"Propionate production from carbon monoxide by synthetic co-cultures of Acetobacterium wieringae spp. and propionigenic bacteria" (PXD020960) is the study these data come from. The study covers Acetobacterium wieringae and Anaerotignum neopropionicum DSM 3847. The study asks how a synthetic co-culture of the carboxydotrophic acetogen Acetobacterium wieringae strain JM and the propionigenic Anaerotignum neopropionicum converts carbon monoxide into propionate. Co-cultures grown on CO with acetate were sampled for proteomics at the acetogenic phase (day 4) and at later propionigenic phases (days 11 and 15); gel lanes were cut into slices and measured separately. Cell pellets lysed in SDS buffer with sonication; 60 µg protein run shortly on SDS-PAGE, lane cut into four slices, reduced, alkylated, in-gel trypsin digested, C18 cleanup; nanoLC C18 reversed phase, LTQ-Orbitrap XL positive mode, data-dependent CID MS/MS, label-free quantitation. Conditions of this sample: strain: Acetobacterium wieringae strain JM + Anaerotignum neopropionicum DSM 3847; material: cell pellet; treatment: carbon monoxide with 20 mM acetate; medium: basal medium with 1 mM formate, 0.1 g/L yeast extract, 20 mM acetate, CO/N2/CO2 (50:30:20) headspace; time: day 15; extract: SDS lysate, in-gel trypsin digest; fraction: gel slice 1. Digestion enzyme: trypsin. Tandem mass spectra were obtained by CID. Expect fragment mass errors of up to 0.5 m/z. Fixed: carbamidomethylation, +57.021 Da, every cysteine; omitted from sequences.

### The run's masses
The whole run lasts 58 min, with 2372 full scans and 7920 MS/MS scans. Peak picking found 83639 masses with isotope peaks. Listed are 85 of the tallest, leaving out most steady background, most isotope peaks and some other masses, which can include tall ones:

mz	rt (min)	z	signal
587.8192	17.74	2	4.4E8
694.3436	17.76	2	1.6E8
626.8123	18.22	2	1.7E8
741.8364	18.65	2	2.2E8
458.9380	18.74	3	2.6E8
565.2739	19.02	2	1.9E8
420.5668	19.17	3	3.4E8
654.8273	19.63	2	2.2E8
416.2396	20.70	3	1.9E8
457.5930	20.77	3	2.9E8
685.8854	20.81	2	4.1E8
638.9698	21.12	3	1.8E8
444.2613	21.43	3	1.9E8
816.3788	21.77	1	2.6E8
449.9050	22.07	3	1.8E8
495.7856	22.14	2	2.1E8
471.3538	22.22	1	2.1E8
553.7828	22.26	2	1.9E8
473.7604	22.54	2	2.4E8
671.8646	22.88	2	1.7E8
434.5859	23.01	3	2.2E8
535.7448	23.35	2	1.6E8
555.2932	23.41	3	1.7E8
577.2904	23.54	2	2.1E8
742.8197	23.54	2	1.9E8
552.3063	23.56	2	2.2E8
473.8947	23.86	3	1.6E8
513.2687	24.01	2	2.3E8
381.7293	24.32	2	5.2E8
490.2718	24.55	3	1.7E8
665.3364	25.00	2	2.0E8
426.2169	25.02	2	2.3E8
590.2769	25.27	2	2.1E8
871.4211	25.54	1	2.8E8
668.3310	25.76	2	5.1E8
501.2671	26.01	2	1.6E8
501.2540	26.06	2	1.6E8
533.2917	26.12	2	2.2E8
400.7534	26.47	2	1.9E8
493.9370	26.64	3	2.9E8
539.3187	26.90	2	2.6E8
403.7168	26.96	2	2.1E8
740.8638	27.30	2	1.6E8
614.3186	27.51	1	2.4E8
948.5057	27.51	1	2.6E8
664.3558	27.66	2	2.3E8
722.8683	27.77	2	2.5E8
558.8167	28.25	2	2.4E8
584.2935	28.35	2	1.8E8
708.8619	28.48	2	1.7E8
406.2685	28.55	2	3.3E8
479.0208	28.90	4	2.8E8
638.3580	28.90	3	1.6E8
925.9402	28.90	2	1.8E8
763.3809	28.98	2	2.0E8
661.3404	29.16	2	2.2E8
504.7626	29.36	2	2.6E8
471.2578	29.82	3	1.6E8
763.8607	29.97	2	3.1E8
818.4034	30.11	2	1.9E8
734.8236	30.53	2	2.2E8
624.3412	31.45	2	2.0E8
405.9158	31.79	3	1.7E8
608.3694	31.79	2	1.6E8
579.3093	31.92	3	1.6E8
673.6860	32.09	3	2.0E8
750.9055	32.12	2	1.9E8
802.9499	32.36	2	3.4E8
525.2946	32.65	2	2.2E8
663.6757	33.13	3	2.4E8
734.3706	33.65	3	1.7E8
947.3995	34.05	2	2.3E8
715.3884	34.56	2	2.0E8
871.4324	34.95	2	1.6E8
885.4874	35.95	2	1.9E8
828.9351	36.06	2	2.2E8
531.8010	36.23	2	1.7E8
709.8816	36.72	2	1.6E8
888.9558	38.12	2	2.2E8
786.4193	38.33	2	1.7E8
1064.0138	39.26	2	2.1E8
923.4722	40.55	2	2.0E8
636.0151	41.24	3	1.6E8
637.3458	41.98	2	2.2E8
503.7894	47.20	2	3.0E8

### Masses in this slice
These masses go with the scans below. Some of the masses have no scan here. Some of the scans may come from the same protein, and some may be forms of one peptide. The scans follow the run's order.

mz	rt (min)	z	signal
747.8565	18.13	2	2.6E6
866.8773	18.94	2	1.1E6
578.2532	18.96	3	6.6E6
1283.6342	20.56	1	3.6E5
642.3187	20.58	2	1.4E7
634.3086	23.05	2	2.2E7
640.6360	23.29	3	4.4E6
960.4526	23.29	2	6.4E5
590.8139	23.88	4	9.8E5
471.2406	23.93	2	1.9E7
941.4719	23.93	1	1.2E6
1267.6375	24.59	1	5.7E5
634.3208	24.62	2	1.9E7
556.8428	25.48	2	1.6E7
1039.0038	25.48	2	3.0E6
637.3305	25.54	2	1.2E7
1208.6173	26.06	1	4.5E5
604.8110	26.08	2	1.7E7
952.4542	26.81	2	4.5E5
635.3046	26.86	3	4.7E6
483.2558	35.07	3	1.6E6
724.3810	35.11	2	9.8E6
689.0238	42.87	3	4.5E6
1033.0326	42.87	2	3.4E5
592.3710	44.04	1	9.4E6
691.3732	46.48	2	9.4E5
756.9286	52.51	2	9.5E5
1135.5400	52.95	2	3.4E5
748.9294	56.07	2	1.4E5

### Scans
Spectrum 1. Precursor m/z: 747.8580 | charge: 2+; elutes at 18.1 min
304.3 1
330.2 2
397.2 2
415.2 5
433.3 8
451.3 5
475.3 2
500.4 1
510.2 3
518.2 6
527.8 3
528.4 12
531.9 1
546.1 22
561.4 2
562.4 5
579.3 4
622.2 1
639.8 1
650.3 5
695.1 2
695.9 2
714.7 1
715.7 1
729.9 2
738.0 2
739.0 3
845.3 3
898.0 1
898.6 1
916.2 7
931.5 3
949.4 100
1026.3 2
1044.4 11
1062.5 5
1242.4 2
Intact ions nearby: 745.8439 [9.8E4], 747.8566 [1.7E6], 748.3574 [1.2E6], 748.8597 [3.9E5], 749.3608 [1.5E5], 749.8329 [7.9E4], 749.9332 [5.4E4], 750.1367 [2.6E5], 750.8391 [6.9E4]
Call: TDSEIPTTAQPTPH, high, 99%
Source protein: DegV domain-containing protein (CLNEO_20180, A0A136WE38, Anaerotignum neopropionicum)
Peak identities:
304.3 1 n/a
330.2 2 n/a
397.2 2 n/a
415.2 5 b4-18
433.3 8 n/a
451.3 5 y4
475.3 2 n/a
500.4 1 n/a
510.2 3 n/a
518.2 6 a5
527.8 3 n/a
528.4 12 b5-18
531.9 1 n/a
546.1 22 b5
561.4 2 n/a
562.4 5 n/a
579.3 4 y5
622.2 1 n/a
639.8 1 n/a
650.3 5 y6
695.1 2 n/a
695.9 2 n/a
714.7 1 n/a
715.7 1 n/a
729.9 2 n/a
738.0 2 n/a
739.0 3 prec-18^2
845.3 3 b8
898.0 1 n/a
898.6 1 n/a
916.2 7 b9
931.5 3 y9-18
949.4 100 y9
1026.3 2 b10-18
1044.4 11 b10
1062.5 5 y10
1242.4 2 n/a

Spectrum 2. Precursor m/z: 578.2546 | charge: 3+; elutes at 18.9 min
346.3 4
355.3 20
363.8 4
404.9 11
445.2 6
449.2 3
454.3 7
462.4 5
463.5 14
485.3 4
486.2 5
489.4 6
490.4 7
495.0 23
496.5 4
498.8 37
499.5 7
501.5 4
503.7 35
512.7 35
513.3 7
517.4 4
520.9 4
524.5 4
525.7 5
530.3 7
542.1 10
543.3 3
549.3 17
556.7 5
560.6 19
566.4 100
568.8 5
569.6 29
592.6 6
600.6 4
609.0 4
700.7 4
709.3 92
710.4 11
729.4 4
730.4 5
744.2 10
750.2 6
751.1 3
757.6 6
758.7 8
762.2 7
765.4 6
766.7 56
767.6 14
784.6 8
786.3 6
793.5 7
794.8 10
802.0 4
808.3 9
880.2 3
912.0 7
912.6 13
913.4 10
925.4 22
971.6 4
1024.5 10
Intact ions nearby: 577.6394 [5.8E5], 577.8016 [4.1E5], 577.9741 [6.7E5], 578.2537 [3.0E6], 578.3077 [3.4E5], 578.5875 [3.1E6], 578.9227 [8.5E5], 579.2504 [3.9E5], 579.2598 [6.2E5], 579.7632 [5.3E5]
Call: GSTTHYDYVCSEVSK, high, 99%
Source protein: 6,7-dimethyl-8-ribityllumazine synthase (ribH, A0A1F2PIK7, Acetobacterium wieringae)
Peak identities:
346.3 4 n/a
355.3 20 y6^2
363.8 4 n/a
404.9 11 y7^2
445.2 6 n/a
449.2 3 n/a
454.3 7 n/a
462.4 5 y4
463.5 14 b8^2
485.3 4 n/a
486.2 5 n/a
489.4 6 n/a
490.4 7 n/a
495.0 23 n/a
496.5 4 n/a
498.8 37 n/a
499.5 7 n/a
501.5 4 n/a
503.7 35 b9-18^2
512.7 35 b9^2
513.3 7 n/a
517.4 4 n/a
520.9 4 n/a
524.5 4 n/a
525.7 5 n/a
530.3 7 n/a
542.1 10 n/a
543.3 3 n/a
549.3 17 y5
556.7 5 n/a
560.6 19 n/a
566.4 100 n/a
568.8 5 n/a
569.6 29 n/a
592.6 6 n/a
600.6 4 n/a
609.0 4 n/a
700.7 4 n/a
709.3 92 y6
710.4 11 y6+i
729.4 4 n/a
730.4 5 n/a
744.2 10 n/a
750.2 6 n/a
751.1 3 n/a
757.6 6 n/a
758.7 8 n/a
762.2 7 n/a
765.4 6 n/a
766.7 56 n/a
767.6 14 n/a
784.6 8 n/a
786.3 6 n/a
793.5 7 n/a
794.8 10 y13^2
802.0 4 n/a
808.3 9 y7
880.2 3 n/a
912.0 7 n/a
912.6 13 n/a
913.4 10 n/a
925.4 22 b8
971.6 4 y8
1024.5 10 b9

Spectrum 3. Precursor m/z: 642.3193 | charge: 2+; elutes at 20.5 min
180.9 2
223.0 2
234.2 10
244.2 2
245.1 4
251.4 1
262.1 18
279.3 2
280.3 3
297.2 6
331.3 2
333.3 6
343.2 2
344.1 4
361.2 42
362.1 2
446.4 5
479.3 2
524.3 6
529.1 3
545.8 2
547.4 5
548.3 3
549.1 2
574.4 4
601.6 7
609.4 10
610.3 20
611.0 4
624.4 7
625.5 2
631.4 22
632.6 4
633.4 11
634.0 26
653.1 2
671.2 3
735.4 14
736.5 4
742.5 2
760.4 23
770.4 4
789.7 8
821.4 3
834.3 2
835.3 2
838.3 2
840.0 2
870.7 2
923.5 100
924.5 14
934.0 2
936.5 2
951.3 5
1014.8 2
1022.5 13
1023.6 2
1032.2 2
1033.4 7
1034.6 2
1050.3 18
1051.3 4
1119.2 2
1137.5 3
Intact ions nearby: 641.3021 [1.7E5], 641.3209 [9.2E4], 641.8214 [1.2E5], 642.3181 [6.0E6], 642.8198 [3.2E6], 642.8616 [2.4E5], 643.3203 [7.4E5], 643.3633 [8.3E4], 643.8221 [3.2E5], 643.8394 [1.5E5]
Call: M(ox)NVYEGQLVSK, high, 99%
Source protein: 6,7-dimethyl-8-ribityllumazine synthase (ribH, A0A1F2PIK7, Acetobacterium wieringae)
Peak identities:
180.9 2 n/a
223.0 2 n/a
234.2 10 y2
244.2 2 b2-18
245.1 4 b2-17
251.4 1 n/a
262.1 18 b2
279.3 2 n/a
280.3 3 n/a
297.2 6 n/a
331.3 2 n/a
333.3 6 n/a
343.2 2 b3-18
344.1 4 b3-17
361.2 42 b3
362.1 2 b3+i
446.4 5 y4
479.3 2 n/a
524.3 6 b4
529.1 3 n/a
545.8 2 n/a
547.4 5 n/a
548.3 3 n/a
549.1 2 n/a
574.4 4 y5
601.6 7 n/a
609.4 10 n/a
610.3 20 n/a
611.0 4 n/a
624.4 7 n/a
625.5 2 n/a
631.4 22 y6
632.6 4 n/a
633.4 11 prec-18^2
634.0 26 n/a
653.1 2 n/a
671.2 3 n/a
735.4 14 n/a
736.5 4 n/a
742.5 2 n/a
760.4 23 y7
770.4 4 n/a
789.7 8 n/a
821.4 3 b7-17
834.3 2 n/a
835.3 2 n/a
838.3 2 b7
840.0 2 n/a
870.7 2 n/a
923.5 100 y8
924.5 14 y8+i
934.0 2 n/a
936.5 2 n/a
951.3 5 b8
1014.8 2 n/a
1022.5 13 y9
1023.6 2 y9+i
1032.2 2 n/a
1033.4 7 b9-17
1034.6 2 n/a
1050.3 18 n/a
1051.3 4 n/a
1119.2 2 n/a
1137.5 3 b10

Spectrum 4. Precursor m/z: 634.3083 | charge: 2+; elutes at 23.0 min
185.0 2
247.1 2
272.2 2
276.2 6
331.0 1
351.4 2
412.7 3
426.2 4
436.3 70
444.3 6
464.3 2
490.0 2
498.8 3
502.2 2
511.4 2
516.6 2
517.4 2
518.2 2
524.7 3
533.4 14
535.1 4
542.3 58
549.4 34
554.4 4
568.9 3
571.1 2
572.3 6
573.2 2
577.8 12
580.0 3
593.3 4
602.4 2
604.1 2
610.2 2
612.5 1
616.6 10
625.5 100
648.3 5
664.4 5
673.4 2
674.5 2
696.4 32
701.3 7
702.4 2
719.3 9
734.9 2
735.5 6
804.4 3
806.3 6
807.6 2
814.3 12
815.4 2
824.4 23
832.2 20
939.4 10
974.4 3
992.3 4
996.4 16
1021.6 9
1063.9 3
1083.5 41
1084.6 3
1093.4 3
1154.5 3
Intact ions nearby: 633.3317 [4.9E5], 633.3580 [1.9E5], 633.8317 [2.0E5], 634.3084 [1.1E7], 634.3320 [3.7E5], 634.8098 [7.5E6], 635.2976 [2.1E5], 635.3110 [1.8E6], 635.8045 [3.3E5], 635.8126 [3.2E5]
Call: IASGDQFICTR, high, 99%
Source protein: adenosylhomocysteine nucleosidase (mtnN, A0A136WBE5, Anaerotignum neopropionicum)
Peak identities:
185.0 2 n/a
247.1 2 n/a
272.2 2 n/a
276.2 6 y2
331.0 1 n/a
351.4 2 n/a
412.7 3 y6^2
426.2 4 b5-18
436.3 70 y3
444.3 6 b5
464.3 2 n/a
490.0 2 n/a
498.8 3 y8^2
502.2 2 n/a
511.4 2 n/a
516.6 2 n/a
517.4 2 n/a
518.2 2 n/a
524.7 3 n/a
533.4 14 y9-18^2
535.1 4 n/a
542.3 58 y9^2
549.4 34 y4
554.4 4 b6-18
568.9 3 n/a
571.1 2 n/a
572.3 6 b6
573.2 2 b6+i
577.8 12 y10^2
580.0 3 n/a
593.3 4 n/a
602.4 2 n/a
604.1 2 n/a
610.2 2 n/a
612.5 1 n/a
616.6 10 n/a
625.5 100 prec-18^2
648.3 5 n/a
664.4 5 n/a
673.4 2 n/a
674.5 2 n/a
696.4 32 y5
701.3 7 b7-18
702.4 2 n/a
719.3 9 b7
734.9 2 n/a
735.5 6 n/a
804.4 3 a8
806.3 6 y6-18
807.6 2 n/a
814.3 12 b8-18
815.4 2 n/a
824.4 23 y6
832.2 20 b8
939.4 10 y7
974.4 3 b9-18
992.3 4 b9
996.4 16 y8
1021.6 9 n/a
1063.9 3 n/a
1083.5 41 y9
1084.6 3 y9+i
1093.4 3 b10
1154.5 3 y10

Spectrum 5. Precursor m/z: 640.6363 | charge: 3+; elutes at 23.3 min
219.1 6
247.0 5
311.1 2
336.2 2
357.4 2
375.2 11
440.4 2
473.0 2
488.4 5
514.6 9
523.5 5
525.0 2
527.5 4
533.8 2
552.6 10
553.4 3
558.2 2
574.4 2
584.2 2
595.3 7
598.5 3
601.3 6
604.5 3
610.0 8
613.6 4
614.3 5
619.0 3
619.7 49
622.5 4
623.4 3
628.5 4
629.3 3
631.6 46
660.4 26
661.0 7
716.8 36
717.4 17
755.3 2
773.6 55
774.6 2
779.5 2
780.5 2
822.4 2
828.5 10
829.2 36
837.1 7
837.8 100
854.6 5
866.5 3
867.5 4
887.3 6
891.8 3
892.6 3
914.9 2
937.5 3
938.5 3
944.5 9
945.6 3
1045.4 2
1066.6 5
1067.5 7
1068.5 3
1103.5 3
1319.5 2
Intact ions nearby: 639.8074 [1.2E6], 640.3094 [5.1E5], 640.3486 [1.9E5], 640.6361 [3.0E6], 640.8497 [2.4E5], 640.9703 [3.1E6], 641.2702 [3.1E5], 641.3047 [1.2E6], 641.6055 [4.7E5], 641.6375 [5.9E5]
Call: M(ox)VQIITDSTCDISHQR, high, 99%
Source protein: DegV domain-containing protein (CLNEO_20180, A0A136WE38, Anaerotignum neopropionicum)
Peak identities:
219.1 6 a2
247.0 5 b2
311.1 2 n/a
336.2 2 n/a
357.4 2 n/a
375.2 11 b3
440.4 2 n/a
473.0 2 n/a
488.4 5 n/a
514.6 9 n/a
523.5 5 n/a
525.0 2 n/a
527.5 4 n/a
533.8 2 n/a
552.6 10 y9^2 or y14-18^3
553.4 3 n/a
558.2 2 n/a
574.4 2 n/a
584.2 2 b5-17
595.3 7 n/a
598.5 3 n/a
601.3 6 b5
604.5 3 n/a
610.0 8 y10^2
613.6 4 n/a
614.3 5 n/a
619.0 3 n/a
619.7 49 n/a
622.5 4 n/a
623.4 3 n/a
628.5 4 n/a
629.3 3 n/a
631.6 46 b11-18^2
660.4 26 y11^2
661.0 7 n/a
716.8 36 y12^2
717.4 17 n/a
755.3 2 y6
773.6 55 y13^2
774.6 2 n/a
779.5 2 n/a
780.5 2 n/a
822.4 2 n/a
828.5 10 y14-18^2
829.2 36 n/a
837.1 7 n/a
837.8 100 y14^2
854.6 5 n/a
866.5 3 n/a
867.5 4 n/a
887.3 6 n/a
891.8 3 n/a
892.6 3 n/a
914.9 2 n/a
937.5 3 n/a
938.5 3 n/a
944.5 9 n/a
945.6 3 n/a
1045.4 2 n/a
1066.6 5 n/a
1067.5 7 n/a
1068.5 3 n/a
1103.5 3 y9
1319.5 2 y11

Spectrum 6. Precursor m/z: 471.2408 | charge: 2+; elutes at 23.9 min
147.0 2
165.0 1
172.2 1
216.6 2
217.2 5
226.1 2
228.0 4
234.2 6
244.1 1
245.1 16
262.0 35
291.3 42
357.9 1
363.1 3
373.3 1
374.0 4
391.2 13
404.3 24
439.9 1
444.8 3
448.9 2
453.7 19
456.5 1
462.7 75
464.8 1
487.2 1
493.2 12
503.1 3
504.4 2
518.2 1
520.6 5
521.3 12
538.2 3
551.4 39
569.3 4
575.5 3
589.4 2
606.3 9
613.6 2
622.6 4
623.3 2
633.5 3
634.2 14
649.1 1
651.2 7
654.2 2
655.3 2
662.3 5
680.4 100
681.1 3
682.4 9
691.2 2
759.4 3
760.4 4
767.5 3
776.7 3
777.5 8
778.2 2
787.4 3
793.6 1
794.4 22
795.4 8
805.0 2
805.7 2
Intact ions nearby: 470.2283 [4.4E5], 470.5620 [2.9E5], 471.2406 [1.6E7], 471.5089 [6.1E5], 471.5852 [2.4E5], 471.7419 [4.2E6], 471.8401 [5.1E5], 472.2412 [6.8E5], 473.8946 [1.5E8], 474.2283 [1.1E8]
Call: FNEFIGSK, high, 99%
Source protein: 6,7-dimethyl-8-ribityllumazine synthase (ribH, A0A1F2PIK7, Acetobacterium wieringae)
Peak identities:
147.0 2 n/a
165.0 1 n/a
172.2 1 n/a
216.6 2 n/a
217.2 5 y2-17
226.1 2 n/a
228.0 4 n/a
234.2 6 n/a
244.1 1 n/a
245.1 16 b2-17
262.0 35 b2
291.3 42 y3
357.9 1 n/a
363.1 3 a3
373.3 1 n/a
374.0 4 n/a
391.2 13 b3
404.3 24 y4
439.9 1 n/a
444.8 3 n/a
448.9 2 n/a
453.7 19 n/a
456.5 1 n/a
462.7 75 prec-18^2
464.8 1 n/a
487.2 1 n/a
493.2 12 n/a
503.1 3 n/a
504.4 2 n/a
518.2 1 n/a
520.6 5 n/a
521.3 12 b4-17
538.2 3 b4
551.4 39 y5
569.3 4 n/a
575.5 3 n/a
589.4 2 n/a
606.3 9 n/a
613.6 2 n/a
622.6 4 n/a
623.3 2 n/a
633.5 3 b5-18
634.2 14 b5-17
649.1 1 n/a
651.2 7 n/a
654.2 2 n/a
655.3 2 n/a
662.3 5 y6-18
680.4 100 y6
681.1 3 n/a
682.4 9 n/a
691.2 2 n/a
759.4 3 n/a
760.4 4 n/a
767.5 3 a7
776.7 3 n/a
777.5 8 n/a
778.2 2 n/a
787.4 3 n/a
793.6 1 n/a
794.4 22 y7
795.4 8 b7
805.0 2 n/a
805.7 2 n/a

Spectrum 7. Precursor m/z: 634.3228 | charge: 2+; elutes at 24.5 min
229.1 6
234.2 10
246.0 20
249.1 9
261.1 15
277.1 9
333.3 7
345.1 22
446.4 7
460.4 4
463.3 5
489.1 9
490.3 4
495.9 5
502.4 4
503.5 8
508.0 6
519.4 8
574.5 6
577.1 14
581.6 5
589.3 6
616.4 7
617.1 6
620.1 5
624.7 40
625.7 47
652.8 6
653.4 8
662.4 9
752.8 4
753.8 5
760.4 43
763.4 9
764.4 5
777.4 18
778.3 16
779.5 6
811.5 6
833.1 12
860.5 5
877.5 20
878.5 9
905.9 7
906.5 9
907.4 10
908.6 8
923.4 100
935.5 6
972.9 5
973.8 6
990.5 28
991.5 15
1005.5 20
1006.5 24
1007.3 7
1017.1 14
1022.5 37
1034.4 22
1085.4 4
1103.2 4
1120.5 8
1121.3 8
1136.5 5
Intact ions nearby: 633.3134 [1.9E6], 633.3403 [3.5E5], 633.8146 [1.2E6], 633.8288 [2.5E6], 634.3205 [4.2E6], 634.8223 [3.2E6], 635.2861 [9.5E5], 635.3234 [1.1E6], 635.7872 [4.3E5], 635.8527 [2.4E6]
Compared with scan 3, the neutral mass is about 15.99 Da lighter. Recurring here: scan 3's y2, y4, y5, y7, y8 and y9. Moved by the same mass: scan 3's b2 to 246.0, b3 to 345.1, b8 to 935.5, b10 to 1121.3.
Call: MNVYEGQLVSK, high, 99%
Source protein: 6,7-dimethyl-8-ribityllumazine synthase (ribH, A0A1F2PIK7, Acetobacterium wieringae)
Peak identities:
229.1 6 b2-17
234.2 10 y2
246.0 20 b2
249.1 9 n/a
261.1 15 n/a
277.1 9 n/a
333.3 7 y3
345.1 22 b3
446.4 7 y4
460.4 4 n/a
463.3 5 n/a
489.1 9 n/a
490.3 4 n/a
495.9 5 n/a
502.4 4 n/a
503.5 8 n/a
508.0 6 n/a
519.4 8 n/a
574.5 6 y5
577.1 14 n/a
581.6 5 n/a
589.3 6 n/a
616.4 7 n/a
617.1 6 n/a
620.1 5 n/a
624.7 40 n/a
625.7 47 prec-18^2
652.8 6 n/a
653.4 8 n/a
662.4 9 n/a
752.8 4 n/a
753.8 5 n/a
760.4 43 y7
763.4 9 n/a
764.4 5 n/a
777.4 18 n/a
778.3 16 n/a
779.5 6 n/a
811.5 6 n/a
833.1 12 n/a
860.5 5 n/a
877.5 20 n/a
878.5 9 n/a
905.9 7 n/a
906.5 9 y8-17
907.4 10 a8
908.6 8 n/a
923.4 100 y8
935.5 6 b8
972.9 5 n/a
973.8 6 n/a
990.5 28 n/a
991.5 15 n/a
1005.5 20 y9-17
1006.5 24 a9
1007.3 7 n/a
1017.1 14 n/a
1022.5 37 y9
1034.4 22 b9
1085.4 4 n/a
1103.2 4 n/a
1120.5 8 n/a
1121.3 8 b10
1136.5 5 y10

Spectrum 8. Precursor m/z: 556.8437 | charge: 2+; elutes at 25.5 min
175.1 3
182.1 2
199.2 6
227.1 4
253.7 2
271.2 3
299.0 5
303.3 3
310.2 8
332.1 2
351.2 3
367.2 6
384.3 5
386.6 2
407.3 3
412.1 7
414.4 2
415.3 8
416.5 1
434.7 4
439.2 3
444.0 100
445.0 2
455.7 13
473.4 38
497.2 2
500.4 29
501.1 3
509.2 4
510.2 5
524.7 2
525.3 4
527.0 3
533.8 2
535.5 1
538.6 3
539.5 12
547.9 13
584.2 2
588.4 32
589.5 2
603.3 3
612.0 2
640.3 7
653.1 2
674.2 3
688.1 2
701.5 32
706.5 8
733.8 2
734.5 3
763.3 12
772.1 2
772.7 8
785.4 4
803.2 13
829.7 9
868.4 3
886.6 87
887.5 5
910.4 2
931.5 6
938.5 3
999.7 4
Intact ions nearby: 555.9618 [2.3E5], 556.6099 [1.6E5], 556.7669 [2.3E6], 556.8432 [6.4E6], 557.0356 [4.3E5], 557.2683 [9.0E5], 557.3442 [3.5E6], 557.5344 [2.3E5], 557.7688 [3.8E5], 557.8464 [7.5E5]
Call: LLGGAIDGLKR, high, 99%
Source protein: 6,7-dimethyl-8-ribityllumazine synthase (ribH, A0A1F2PIK7, Acetobacterium wieringae)
Peak identities:
175.1 3 y1
182.1 2 n/a
199.2 6 a2
227.1 4 b2
253.7 2 n/a
271.2 3 n/a
299.0 5 n/a
303.3 3 y2
310.2 8 n/a
332.1 2 n/a
351.2 3 y6^2
367.2 6 n/a
384.3 5 a5
386.6 2 n/a
407.3 3 n/a
412.1 7 b5
414.4 2 n/a
415.3 8 y8^2
416.5 1 n/a
434.7 4 n/a
439.2 3 n/a
444.0 100 y9^2
445.0 2 n/a
455.7 13 n/a
473.4 38 y4
497.2 2 n/a
500.4 29 y10^2
501.1 3 n/a
509.2 4 n/a
510.2 5 n/a
524.7 2 n/a
525.3 4 b6
527.0 3 n/a
533.8 2 n/a
535.5 1 n/a
538.6 3 n/a
539.5 12 n/a
547.9 13 prec-18^2
584.2 2 n/a
588.4 32 y5
589.5 2 y5+i
603.3 3 n/a
612.0 2 n/a
640.3 7 b7
653.1 2 n/a
674.2 3 n/a
688.1 2 n/a
701.5 32 y6
706.5 8 n/a
733.8 2 n/a
734.5 3 n/a
763.3 12 n/a
772.1 2 n/a
772.7 8 y7
785.4 4 n/a
803.2 13 n/a
829.7 9 y8
868.4 3 n/a
886.6 87 y9
887.5 5 y9+i
910.4 2 n/a
931.5 6 n/a
938.5 3 b10
999.7 4 y10

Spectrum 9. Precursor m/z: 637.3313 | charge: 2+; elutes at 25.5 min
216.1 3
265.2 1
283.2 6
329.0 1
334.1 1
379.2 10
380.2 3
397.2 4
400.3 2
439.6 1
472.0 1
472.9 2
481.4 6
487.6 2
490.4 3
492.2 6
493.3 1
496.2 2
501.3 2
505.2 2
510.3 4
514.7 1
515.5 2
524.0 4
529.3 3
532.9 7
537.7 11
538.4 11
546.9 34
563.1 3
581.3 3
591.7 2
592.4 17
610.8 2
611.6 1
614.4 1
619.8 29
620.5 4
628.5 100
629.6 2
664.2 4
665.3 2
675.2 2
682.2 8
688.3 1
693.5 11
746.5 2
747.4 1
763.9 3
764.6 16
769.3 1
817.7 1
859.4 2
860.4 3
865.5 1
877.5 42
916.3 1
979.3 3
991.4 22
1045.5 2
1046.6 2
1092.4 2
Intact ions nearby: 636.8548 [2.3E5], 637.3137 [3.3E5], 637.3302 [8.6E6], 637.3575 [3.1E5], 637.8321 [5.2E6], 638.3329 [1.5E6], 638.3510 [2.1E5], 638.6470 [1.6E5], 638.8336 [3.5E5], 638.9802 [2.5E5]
Call: unassigned

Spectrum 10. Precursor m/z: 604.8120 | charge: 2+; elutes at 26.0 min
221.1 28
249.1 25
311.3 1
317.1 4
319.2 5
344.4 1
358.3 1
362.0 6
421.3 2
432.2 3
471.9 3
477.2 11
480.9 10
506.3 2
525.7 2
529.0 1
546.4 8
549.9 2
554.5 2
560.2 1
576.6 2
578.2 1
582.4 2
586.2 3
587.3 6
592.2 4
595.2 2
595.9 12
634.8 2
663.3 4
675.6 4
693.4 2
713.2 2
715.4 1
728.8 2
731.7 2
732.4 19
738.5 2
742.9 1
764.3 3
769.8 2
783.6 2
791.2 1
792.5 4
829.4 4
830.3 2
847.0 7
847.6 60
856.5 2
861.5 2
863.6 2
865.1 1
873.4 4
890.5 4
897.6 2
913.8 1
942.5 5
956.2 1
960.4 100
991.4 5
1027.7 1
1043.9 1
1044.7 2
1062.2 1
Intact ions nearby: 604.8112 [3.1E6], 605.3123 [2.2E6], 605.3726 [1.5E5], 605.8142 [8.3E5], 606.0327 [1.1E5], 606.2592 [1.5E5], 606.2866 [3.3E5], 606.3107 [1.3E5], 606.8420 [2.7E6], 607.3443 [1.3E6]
Call: TFIDGENLTAK, high, 99%
Source protein: DegV domain-containing protein (CLNEO_20180, A0A136WE38, Anaerotignum neopropionicum)
Peak identities:
221.1 28 a2
249.1 25 b2
311.3 1 n/a
317.1 4 n/a
319.2 5 y3
344.4 1 n/a
358.3 1 n/a
362.0 6 b3
421.3 2 n/a
432.2 3 y4
471.9 3 n/a
477.2 11 b4
480.9 10 y9^2
506.3 2 n/a
525.7 2 n/a
529.0 1 n/a
546.4 8 y5
549.9 2 n/a
554.5 2 y10^2
560.2 1 n/a
576.6 2 n/a
578.2 1 n/a
582.4 2 n/a
586.2 3 n/a
587.3 6 n/a
592.2 4 n/a
595.2 2 n/a
595.9 12 prec-18^2
634.8 2 n/a
663.3 4 b6
675.6 4 n/a
693.4 2 n/a
713.2 2 n/a
715.4 1 n/a
728.8 2 n/a
731.7 2 n/a
732.4 19 y7
738.5 2 n/a
742.9 1 n/a
764.3 3 n/a
769.8 2 n/a
783.6 2 n/a
791.2 1 n/a
792.5 4 n/a
829.4 4 y8-18
830.3 2 n/a
847.0 7 n/a
847.6 60 y8
856.5 2 n/a
861.5 2 n/a
863.6 2 n/a
865.1 1 n/a
873.4 4 b8-17
890.5 4 b8
897.6 2 n/a
913.8 1 n/a
942.5 5 y9-18
956.2 1 n/a
960.4 100 y9
991.4 5 b9
1027.7 1 n/a
1043.9 1 n/a
1044.7 2 n/a
1062.2 1 n/a

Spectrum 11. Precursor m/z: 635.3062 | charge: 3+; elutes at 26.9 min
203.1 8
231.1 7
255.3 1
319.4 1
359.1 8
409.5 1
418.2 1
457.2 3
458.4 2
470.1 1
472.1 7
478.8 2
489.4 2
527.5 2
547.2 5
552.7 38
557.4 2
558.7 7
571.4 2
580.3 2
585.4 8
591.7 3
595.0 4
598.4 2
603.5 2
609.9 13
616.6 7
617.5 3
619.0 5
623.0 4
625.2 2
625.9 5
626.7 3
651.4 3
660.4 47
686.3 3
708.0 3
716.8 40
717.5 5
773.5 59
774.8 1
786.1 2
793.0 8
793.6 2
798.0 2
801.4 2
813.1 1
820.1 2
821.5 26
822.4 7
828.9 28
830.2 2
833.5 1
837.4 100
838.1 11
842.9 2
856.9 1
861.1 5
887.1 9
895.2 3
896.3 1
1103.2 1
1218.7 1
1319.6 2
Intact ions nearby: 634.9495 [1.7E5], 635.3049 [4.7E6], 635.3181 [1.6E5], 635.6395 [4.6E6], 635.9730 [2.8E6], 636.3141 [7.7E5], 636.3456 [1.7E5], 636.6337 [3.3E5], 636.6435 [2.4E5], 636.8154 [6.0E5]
Against scan 5, this peptide measures about 15.99 Da lighter. Shared peaks include that scan's y10^2, y11, y11^2, y12^2, y13^2 and y14^2. Moved by the same mass: that scan's b2 to 231.1, b3 to 359.1, b5 to 585.4.
Call: MVQIITDSTCDISHQR, high, 99%
Source protein: DegV domain-containing protein (CLNEO_20180, A0A136WE38, Anaerotignum neopropionicum)
Peak identities:
203.1 8 a2
231.1 7 b2
255.3 1 n/a
319.4 1 n/a
359.1 8 b3
409.5 1 n/a
418.2 1 n/a
457.2 3 n/a
458.4 2 n/a
470.1 1 n/a
472.1 7 b4
478.8 2 n/a
489.4 2 n/a
527.5 2 n/a
547.2 5 n/a
552.7 38 y9^2
557.4 2 n/a
558.7 7 y14^3
571.4 2 n/a
580.3 2 n/a
585.4 8 b5
591.7 3 y15^3
595.0 4 n/a
598.4 2 n/a
603.5 2 n/a
609.9 13 y10^2
616.6 7 n/a
617.5 3 n/a
619.0 5 n/a
623.0 4 n/a
625.2 2 n/a
625.9 5 n/a
626.7 3 n/a
651.4 3 y11-18^2
660.4 47 y11^2
686.3 3 b6
708.0 3 n/a
716.8 40 y12^2
717.5 5 n/a
773.5 59 y13^2
774.8 1 n/a
786.1 2 n/a
793.0 8 n/a
793.6 2 n/a
798.0 2 n/a
801.4 2 n/a
813.1 1 n/a
820.1 2 n/a
821.5 26 n/a
822.4 7 n/a
828.9 28 y14-17^2 or y14-18^2
830.2 2 n/a
833.5 1 n/a
837.4 100 y14^2
838.1 11 n/a
842.9 2 n/a
856.9 1 n/a
861.1 5 n/a
887.1 9 y15^2
895.2 3 n/a
896.3 1 n/a
1103.2 1 n/a
1218.7 1 n/a
1319.6 2 y11

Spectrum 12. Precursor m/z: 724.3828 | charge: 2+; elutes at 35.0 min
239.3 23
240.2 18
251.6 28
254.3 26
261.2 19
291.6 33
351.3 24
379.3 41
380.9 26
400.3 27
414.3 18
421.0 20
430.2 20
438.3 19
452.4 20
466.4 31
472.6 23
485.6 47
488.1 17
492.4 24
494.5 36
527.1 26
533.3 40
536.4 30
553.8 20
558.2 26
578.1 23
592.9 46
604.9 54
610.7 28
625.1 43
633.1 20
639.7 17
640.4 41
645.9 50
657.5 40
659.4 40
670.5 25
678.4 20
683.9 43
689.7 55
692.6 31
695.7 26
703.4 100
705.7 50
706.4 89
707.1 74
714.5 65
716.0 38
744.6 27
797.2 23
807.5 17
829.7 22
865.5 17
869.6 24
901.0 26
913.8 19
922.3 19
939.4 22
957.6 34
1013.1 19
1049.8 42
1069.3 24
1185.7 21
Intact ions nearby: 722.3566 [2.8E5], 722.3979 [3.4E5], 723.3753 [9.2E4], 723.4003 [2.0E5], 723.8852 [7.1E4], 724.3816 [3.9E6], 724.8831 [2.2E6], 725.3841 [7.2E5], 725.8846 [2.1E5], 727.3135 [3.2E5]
Call: LAQVSAAEIADGFR, fairly high, 90%
Source protein: adenosylhomocysteine nucleosidase (mtnN, A0A136WBE5, Anaerotignum neopropionicum)
Peak identities:
239.3 23 n/a
240.2 18 n/a
251.6 28 n/a
254.3 26 n/a
261.2 19 n/a
291.6 33 n/a
351.3 24 n/a
379.3 41 y3
380.9 26 n/a
400.3 27 n/a
414.3 18 n/a
421.0 20 n/a
430.2 20 n/a
438.3 19 n/a
452.4 20 n/a
466.4 31 n/a
472.6 23 n/a
485.6 47 n/a
488.1 17 n/a
492.4 24 n/a
494.5 36 y4
527.1 26 n/a
533.3 40 n/a
536.4 30 n/a
553.8 20 n/a
558.2 26 n/a
578.1 23 n/a
592.9 46 n/a
604.9 54 n/a
610.7 28 n/a
625.1 43 n/a
633.1 20 n/a
639.7 17 n/a
640.4 41 n/a
645.9 50 n/a
657.5 40 n/a
659.4 40 n/a
670.5 25 n/a
678.4 20 y6
683.9 43 n/a
689.7 55 n/a
692.6 31 n/a
695.7 26 n/a
703.4 100 n/a
705.7 50 n/a
706.4 89 n/a
707.1 74 n/a
714.5 65 n/a
716.0 38 n/a
744.6 27 n/a
797.2 23 n/a
807.5 17 y7
829.7 22 n/a
865.5 17 b9-18
869.6 24 n/a
901.0 26 n/a
913.8 19 n/a
922.3 19 n/a
939.4 22 n/a
957.6 34 n/a
1013.1 19 n/a
1049.8 42 n/a
1069.3 24 n/a
1185.7 21 n/a

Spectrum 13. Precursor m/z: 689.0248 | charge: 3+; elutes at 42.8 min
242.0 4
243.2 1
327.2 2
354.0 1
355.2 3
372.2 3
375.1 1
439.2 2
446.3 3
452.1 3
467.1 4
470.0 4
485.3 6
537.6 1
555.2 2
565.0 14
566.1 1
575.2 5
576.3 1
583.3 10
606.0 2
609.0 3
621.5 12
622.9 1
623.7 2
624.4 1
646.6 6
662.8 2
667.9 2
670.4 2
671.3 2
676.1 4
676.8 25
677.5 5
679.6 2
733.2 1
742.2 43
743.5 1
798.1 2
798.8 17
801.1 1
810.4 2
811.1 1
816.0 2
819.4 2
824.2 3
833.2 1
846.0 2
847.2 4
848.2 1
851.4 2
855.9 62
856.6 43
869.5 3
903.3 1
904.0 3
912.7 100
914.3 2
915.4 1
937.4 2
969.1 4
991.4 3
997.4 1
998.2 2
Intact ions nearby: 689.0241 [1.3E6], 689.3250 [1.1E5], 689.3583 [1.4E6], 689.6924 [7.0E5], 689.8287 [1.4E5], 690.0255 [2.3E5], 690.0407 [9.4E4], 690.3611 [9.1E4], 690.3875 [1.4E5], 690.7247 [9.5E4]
Call: AGIIDLIQLHGDEDEATVR, high, 99%
Source protein: N-(5'-phosphoribosyl)anthranilate isomerase (trpF, A0A5D0WWF3, Acetobacterium wieringae)
Peak identities:
242.0 4 b3
243.2 1 n/a
327.2 2 n/a
354.0 1 n/a
355.2 3 b4
372.2 3 n/a
375.1 1 n/a
439.2 2 n/a
446.3 3 y4
452.1 3 b5-18
467.1 4 n/a
470.0 4 b5
485.3 6 n/a
537.6 1 n/a
555.2 2 n/a
565.0 14 y10^2
566.1 1 n/a
575.2 5 y5
576.3 1 y5+i
583.3 10 b6
606.0 2 n/a
609.0 3 n/a
621.5 12 y11^2
622.9 1 n/a
623.7 2 n/a
624.4 1 n/a
646.6 6 n/a
662.8 2 n/a
667.9 2 n/a
670.4 2 n/a
671.3 2 n/a
676.1 4 n/a
676.8 25 y12-17^2 or y12-18^2
677.5 5 n/a
679.6 2 n/a
733.2 1 n/a
742.2 43 y13^2
743.5 1 n/a
798.1 2 n/a
798.8 17 y14^2
801.1 1 n/a
810.4 2 b15^2
811.1 1 n/a
816.0 2 n/a
819.4 2 n/a
824.2 3 b8
833.2 1 n/a
846.0 2 n/a
847.2 4 n/a
848.2 1 n/a
851.4 2 n/a
855.9 62 y15^2
856.6 43 n/a
869.5 3 n/a
903.3 1 n/a
904.0 3 n/a
912.7 100 y16^2
914.3 2 n/a
915.4 1 n/a
937.4 2 n/a
969.1 4 y17^2
991.4 3 y9
997.4 1 n/a
998.2 2 n/a

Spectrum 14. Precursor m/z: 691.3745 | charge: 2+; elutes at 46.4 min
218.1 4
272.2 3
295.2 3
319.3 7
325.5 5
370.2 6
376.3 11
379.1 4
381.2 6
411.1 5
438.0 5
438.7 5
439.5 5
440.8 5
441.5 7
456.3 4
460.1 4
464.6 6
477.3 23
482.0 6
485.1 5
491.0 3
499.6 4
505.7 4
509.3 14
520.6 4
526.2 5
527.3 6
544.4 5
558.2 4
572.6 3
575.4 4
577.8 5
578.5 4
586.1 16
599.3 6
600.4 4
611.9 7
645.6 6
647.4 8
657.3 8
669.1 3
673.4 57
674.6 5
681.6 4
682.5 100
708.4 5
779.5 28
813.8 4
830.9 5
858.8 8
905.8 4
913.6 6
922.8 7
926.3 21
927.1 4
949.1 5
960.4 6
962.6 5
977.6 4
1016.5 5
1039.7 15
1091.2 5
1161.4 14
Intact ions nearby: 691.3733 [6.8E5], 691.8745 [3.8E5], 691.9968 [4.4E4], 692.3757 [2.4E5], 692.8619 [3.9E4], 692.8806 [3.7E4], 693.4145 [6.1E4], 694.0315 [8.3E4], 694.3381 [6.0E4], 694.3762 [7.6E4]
Call: QTILFAEDFLGK, fairly high, 90%
Source protein: FAD-binding oxidoreductase (FXB42_14775, A0A5D0WJW1, Acetobacterium wieringae)
Peak identities:
218.1 4 n/a
272.2 3 n/a
295.2 3 n/a
319.3 7 n/a
325.5 5 n/a
370.2 6 n/a
376.3 11 n/a
379.1 4 n/a
381.2 6 n/a
411.1 5 n/a
438.0 5 n/a
438.7 5 n/a
439.5 5 n/a
440.8 5 n/a
441.5 7 n/a
456.3 4 b4
460.1 4 n/a
464.6 6 n/a
477.3 23 n/a
482.0 6 n/a
485.1 5 n/a
491.0 3 n/a
499.6 4 n/a
505.7 4 n/a
509.3 14 n/a
520.6 4 n/a
526.2 5 n/a
527.3 6 n/a
544.4 5 n/a
558.2 4 n/a
572.6 3 n/a
575.4 4 a5
577.8 5 n/a
578.5 4 n/a
586.1 16 n/a
599.3 6 n/a
600.4 4 n/a
611.9 7 n/a
645.6 6 n/a
647.4 8 n/a
657.3 8 n/a
669.1 3 n/a
673.4 57 n/a
674.6 5 n/a
681.6 4 n/a
682.5 100 prec-18^2
708.4 5 y6
779.5 28 y7
813.8 4 n/a
830.9 5 n/a
858.8 8 n/a
905.8 4 n/a
913.6 6 n/a
922.8 7 n/a
926.3 21 y8
927.1 4 n/a
949.1 5 n/a
960.4 6 n/a
962.6 5 n/a
977.6 4 n/a
1016.5 5 n/a
1039.7 15 y9
1091.2 5 n/a
1161.4 14 n/a

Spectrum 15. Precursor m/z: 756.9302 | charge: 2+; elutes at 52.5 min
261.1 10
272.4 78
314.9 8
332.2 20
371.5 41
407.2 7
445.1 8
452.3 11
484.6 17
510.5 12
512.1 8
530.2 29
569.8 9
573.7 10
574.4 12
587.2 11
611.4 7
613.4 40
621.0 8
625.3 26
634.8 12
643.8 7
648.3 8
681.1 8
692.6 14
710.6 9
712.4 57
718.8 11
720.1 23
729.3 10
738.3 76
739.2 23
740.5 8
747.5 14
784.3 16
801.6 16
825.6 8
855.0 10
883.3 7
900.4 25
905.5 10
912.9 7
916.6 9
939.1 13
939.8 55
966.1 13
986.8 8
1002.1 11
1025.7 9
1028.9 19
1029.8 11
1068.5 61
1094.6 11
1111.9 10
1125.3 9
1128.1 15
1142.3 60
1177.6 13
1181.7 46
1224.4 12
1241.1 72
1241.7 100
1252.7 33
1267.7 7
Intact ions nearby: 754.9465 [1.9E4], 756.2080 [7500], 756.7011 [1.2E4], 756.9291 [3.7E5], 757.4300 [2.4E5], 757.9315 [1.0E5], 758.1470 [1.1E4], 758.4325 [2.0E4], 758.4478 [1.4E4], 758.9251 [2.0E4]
Call: M(ox)LALENLVELVPR, high, 99%
Source protein: HTH-type transcriptional regulator McbR (mcbR_4, A0A136WC12, Anaerotignum neopropionicum)
Peak identities:
261.1 10 b2
272.4 78 y2
314.9 8 n/a
332.2 20 b3
371.5 41 y3
407.2 7 n/a
445.1 8 b4
452.3 11 n/a
484.6 17 y4
510.5 12 n/a
512.1 8 n/a
530.2 29 n/a
569.8 9 n/a
573.7 10 n/a
574.4 12 b5
587.2 11 n/a
611.4 7 n/a
613.4 40 y5
621.0 8 n/a
625.3 26 n/a
634.8 12 n/a
643.8 7 n/a
648.3 8 n/a
681.1 8 n/a
692.6 14 n/a
710.6 9 n/a
712.4 57 y6
718.8 11 n/a
720.1 23 n/a
729.3 10 n/a
738.3 76 n/a
739.2 23 n/a
740.5 8 n/a
747.5 14 n/a
784.3 16 b7-17
801.6 16 b7
825.6 8 y7
855.0 10 n/a
883.3 7 b8-17
900.4 25 b8
905.5 10 n/a
912.9 7 n/a
916.6 9 n/a
939.1 13 n/a
939.8 55 y8
966.1 13 n/a
986.8 8 n/a
1002.1 11 n/a
1025.7 9 n/a
1028.9 19 n/a
1029.8 11 n/a
1068.5 61 y9
1094.6 11 n/a
1111.9 10 n/a
1125.3 9 n/a
1128.1 15 n/a
1142.3 60 n/a
1177.6 13 n/a
1181.7 46 y10
1224.4 12 n/a
1241.1 72 n/a
1241.7 100 b11
1252.7 33 y11
1267.7 7 n/a

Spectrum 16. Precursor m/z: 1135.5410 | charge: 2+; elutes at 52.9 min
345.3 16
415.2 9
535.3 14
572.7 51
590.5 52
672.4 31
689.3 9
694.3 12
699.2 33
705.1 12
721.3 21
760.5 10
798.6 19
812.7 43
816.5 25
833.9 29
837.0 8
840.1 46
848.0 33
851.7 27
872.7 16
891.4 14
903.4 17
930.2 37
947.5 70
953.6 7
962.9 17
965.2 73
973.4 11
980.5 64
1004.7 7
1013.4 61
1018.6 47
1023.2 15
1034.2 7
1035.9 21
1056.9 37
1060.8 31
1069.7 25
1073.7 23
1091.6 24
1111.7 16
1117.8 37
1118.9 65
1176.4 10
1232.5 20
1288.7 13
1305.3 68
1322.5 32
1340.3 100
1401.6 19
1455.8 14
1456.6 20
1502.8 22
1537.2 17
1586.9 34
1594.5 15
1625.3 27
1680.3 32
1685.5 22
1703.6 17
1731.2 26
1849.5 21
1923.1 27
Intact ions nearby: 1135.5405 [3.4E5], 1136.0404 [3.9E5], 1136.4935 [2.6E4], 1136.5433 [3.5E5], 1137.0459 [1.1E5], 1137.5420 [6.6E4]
Call: GYDCALTAIEM(ox)VNLINEITN, fairly high, 90%
Source protein: 6,7-dimethyl-8-ribityllumazine synthase (ribH, A0A1F2PIK7, Acetobacterium wieringae)
Peak identities:
345.3 16 n/a
415.2 9 n/a
535.3 14 n/a
572.7 51 n/a
590.5 52 n/a
672.4 31 n/a
689.3 9 n/a
694.3 12 n/a
699.2 33 n/a
705.1 12 n/a
721.3 21 n/a
760.5 10 n/a
798.6 19 n/a
812.7 43 n/a
816.5 25 y7
833.9 29 n/a
837.0 8 n/a
840.1 46 n/a
848.0 33 n/a
851.7 27 n/a
872.7 16 n/a
891.4 14 n/a
903.4 17 n/a
930.2 37 y8
947.5 70 n/a
953.6 7 n/a
962.9 17 n/a
965.2 73 b9
973.4 11 n/a
980.5 64 n/a
1004.7 7 n/a
1013.4 61 n/a
1018.6 47 n/a
1023.2 15 n/a
1034.2 7 n/a
1035.9 21 n/a
1056.9 37 n/a
1060.8 31 n/a
1069.7 25 n/a
1073.7 23 n/a
1091.6 24 n/a
1111.7 16 n/a
1117.8 37 n/a
1118.9 65 n/a
1176.4 10 y10
1232.5 20 n/a
1288.7 13 n/a
1305.3 68 y11
1322.5 32 b12-18
1340.3 100 b12
1401.6 19 n/a
1455.8 14 n/a
1456.6 20 n/a
1502.8 22 n/a
1537.2 17 n/a
1586.9 34 n/a
1594.5 15 n/a
1625.3 27 n/a
1680.3 32 b15
1685.5 22 n/a
1703.6 17 y15
1731.2 26 n/a
1849.5 21 n/a
1923.1 27 n/a

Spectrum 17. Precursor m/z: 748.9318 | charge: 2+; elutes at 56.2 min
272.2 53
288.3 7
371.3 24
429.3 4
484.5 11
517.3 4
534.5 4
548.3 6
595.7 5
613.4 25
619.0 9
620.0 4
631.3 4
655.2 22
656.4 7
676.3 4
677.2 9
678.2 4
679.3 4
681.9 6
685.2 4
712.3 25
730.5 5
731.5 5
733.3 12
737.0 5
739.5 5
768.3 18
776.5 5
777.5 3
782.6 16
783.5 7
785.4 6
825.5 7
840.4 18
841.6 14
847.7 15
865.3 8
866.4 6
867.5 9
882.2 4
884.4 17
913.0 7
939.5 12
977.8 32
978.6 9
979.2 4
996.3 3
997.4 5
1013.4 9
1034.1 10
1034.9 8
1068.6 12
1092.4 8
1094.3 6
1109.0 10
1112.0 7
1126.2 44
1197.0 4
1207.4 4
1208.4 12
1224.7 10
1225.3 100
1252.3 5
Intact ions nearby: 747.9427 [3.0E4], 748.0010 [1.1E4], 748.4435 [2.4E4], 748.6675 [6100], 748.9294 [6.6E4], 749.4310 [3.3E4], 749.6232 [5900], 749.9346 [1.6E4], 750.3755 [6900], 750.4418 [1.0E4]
Against scan 15, the neutral mass is about 16.00 Da lighter. Shared peaks include that scan's y2, y3, y4, y5, y6, y7, y8 and y9. Moved by the same mass: that scan's b4 to 429.3, b7 to 785.4, b8 to 884.4, b11 to 1225.3.
Call: MLALENLVELVPR, high, 99%
Source protein: HTH-type transcriptional regulator McbR (mcbR_4, A0A136WC12, Anaerotignum neopropionicum)
Peak identities:
272.2 53 y2
288.3 7 a3
371.3 24 y3
429.3 4 b4
484.5 11 y4
517.3 4 n/a
534.5 4 n/a
548.3 6 n/a
595.7 5 n/a
613.4 25 y5
619.0 9 n/a
620.0 4 n/a
631.3 4 n/a
655.2 22 b6-17
656.4 7 b6-17+i
676.3 4 n/a
677.2 9 n/a
678.2 4 n/a
679.3 4 n/a
681.9 6 n/a
685.2 4 n/a
712.3 25 y6
730.5 5 n/a
731.5 5 n/a
733.3 12 n/a
737.0 5 n/a
739.5 5 n/a
768.3 18 b7-17
776.5 5 n/a
777.5 3 n/a
782.6 16 n/a
783.5 7 n/a
785.4 6 b7
825.5 7 y7
840.4 18 n/a
841.6 14 n/a
847.7 15 n/a
865.3 8 n/a
866.4 6 n/a
867.5 9 b8-17
882.2 4 n/a
884.4 17 b8
913.0 7 n/a
939.5 12 y8
977.8 32 n/a
978.6 9 n/a
979.2 4 n/a
996.3 3 b9-17
997.4 5 n/a
1013.4 9 b9
1034.1 10 n/a
1034.9 8 n/a
1068.6 12 y9
1092.4 8 n/a
1094.3 6 n/a
1109.0 10 n/a
1112.0 7 n/a
1126.2 44 n/a
1197.0 4 n/a
1207.4 4 n/a
1208.4 12 n/a
1224.7 10 n/a
1225.3 100 b11
1252.3 5 n/a

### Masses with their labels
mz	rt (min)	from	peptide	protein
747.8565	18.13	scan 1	TDSEIPTTAQPTPH	DegV domain-containing protein (A0A136WE38)
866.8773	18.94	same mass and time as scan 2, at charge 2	GSTTHYDYVCSEVSK	ribH
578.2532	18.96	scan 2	GSTTHYDYVCSEVSK	ribH
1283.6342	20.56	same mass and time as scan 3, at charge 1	M(ox)NVYEGQLVSK	ribH
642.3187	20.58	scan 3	M(ox)NVYEGQLVSK	ribH
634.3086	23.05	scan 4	IASGDQFICTR	mtnN
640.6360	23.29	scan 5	M(ox)VQIITDSTCDISHQR	DegV domain-containing protein (A0A136WE38)
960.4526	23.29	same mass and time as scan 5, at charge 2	M(ox)VQIITDSTCDISHQR	DegV domain-containing protein (A0A136WE38)
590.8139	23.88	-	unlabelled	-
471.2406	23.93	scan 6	FNEFIGSK	ribH
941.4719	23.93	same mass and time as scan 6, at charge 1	FNEFIGSK	ribH
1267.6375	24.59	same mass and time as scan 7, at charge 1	MNVYEGQLVSK	ribH
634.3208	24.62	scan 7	MNVYEGQLVSK	ribH
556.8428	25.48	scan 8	LLGGAIDGLKR	ribH
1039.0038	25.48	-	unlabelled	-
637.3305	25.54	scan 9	unlabelled	-
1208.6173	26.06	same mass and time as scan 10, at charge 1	TFIDGENLTAK	DegV domain-containing protein (A0A136WE38)
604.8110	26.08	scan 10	TFIDGENLTAK	DegV domain-containing protein (A0A136WE38)
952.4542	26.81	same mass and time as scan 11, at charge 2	MVQIITDSTCDISHQR	DegV domain-containing protein (A0A136WE38)
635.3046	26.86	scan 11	MVQIITDSTCDISHQR	DegV domain-containing protein (A0A136WE38)
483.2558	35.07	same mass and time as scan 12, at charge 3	LAQVSAAEIADGFR	mtnN
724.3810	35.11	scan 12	LAQVSAAEIADGFR	mtnN
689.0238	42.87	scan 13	AGIIDLIQLHGDEDEATVR	trpF
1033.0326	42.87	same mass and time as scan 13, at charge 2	AGIIDLIQLHGDEDEATVR	trpF
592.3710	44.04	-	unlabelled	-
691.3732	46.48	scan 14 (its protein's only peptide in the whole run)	QTILFAEDFLGK	FAD-binding oxidoreductase (A0A5D0WJW1) (rests on one peptide)
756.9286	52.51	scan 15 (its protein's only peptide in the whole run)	M(ox)LALENLVELVPR	HTH-type transcriptional regulator McbR (A0A136WC12) (rests on one peptide)
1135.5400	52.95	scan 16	GYDCALTAIEM(ox)VNLINEITN	ribH
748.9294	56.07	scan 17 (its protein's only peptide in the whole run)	MLALENLVELVPR	HTH-type transcriptional regulator McbR (A0A136WC12) (rests on one peptide)

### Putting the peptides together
- Scans 1, 5, 10 and 11: 3 peptides of DegV domain-containing protein (CLNEO_20180, A0A136WE38, Anaerotignum neopropionicum). These scans cover residues 1-16, 35-45 and 53-66 of its 279 residues.
- Scans 2, 3, 6, 7, 8 and 16: 5 peptides of 6,7-dimethyl-8-ribityllumazine synthase (ribH, A0A1F2PIK7, Acetobacterium wieringae). These scans cover residues 1-11, 22-40, 84-98 and 136-155 of its 155 residues.
- Scans 4 and 12: 2 peptides of adenosylhomocysteine nucleosidase (mtnN, A0A136WBE5, Anaerotignum neopropionicum). These scans cover residues 130-143 and 149-159 of its 232 residues.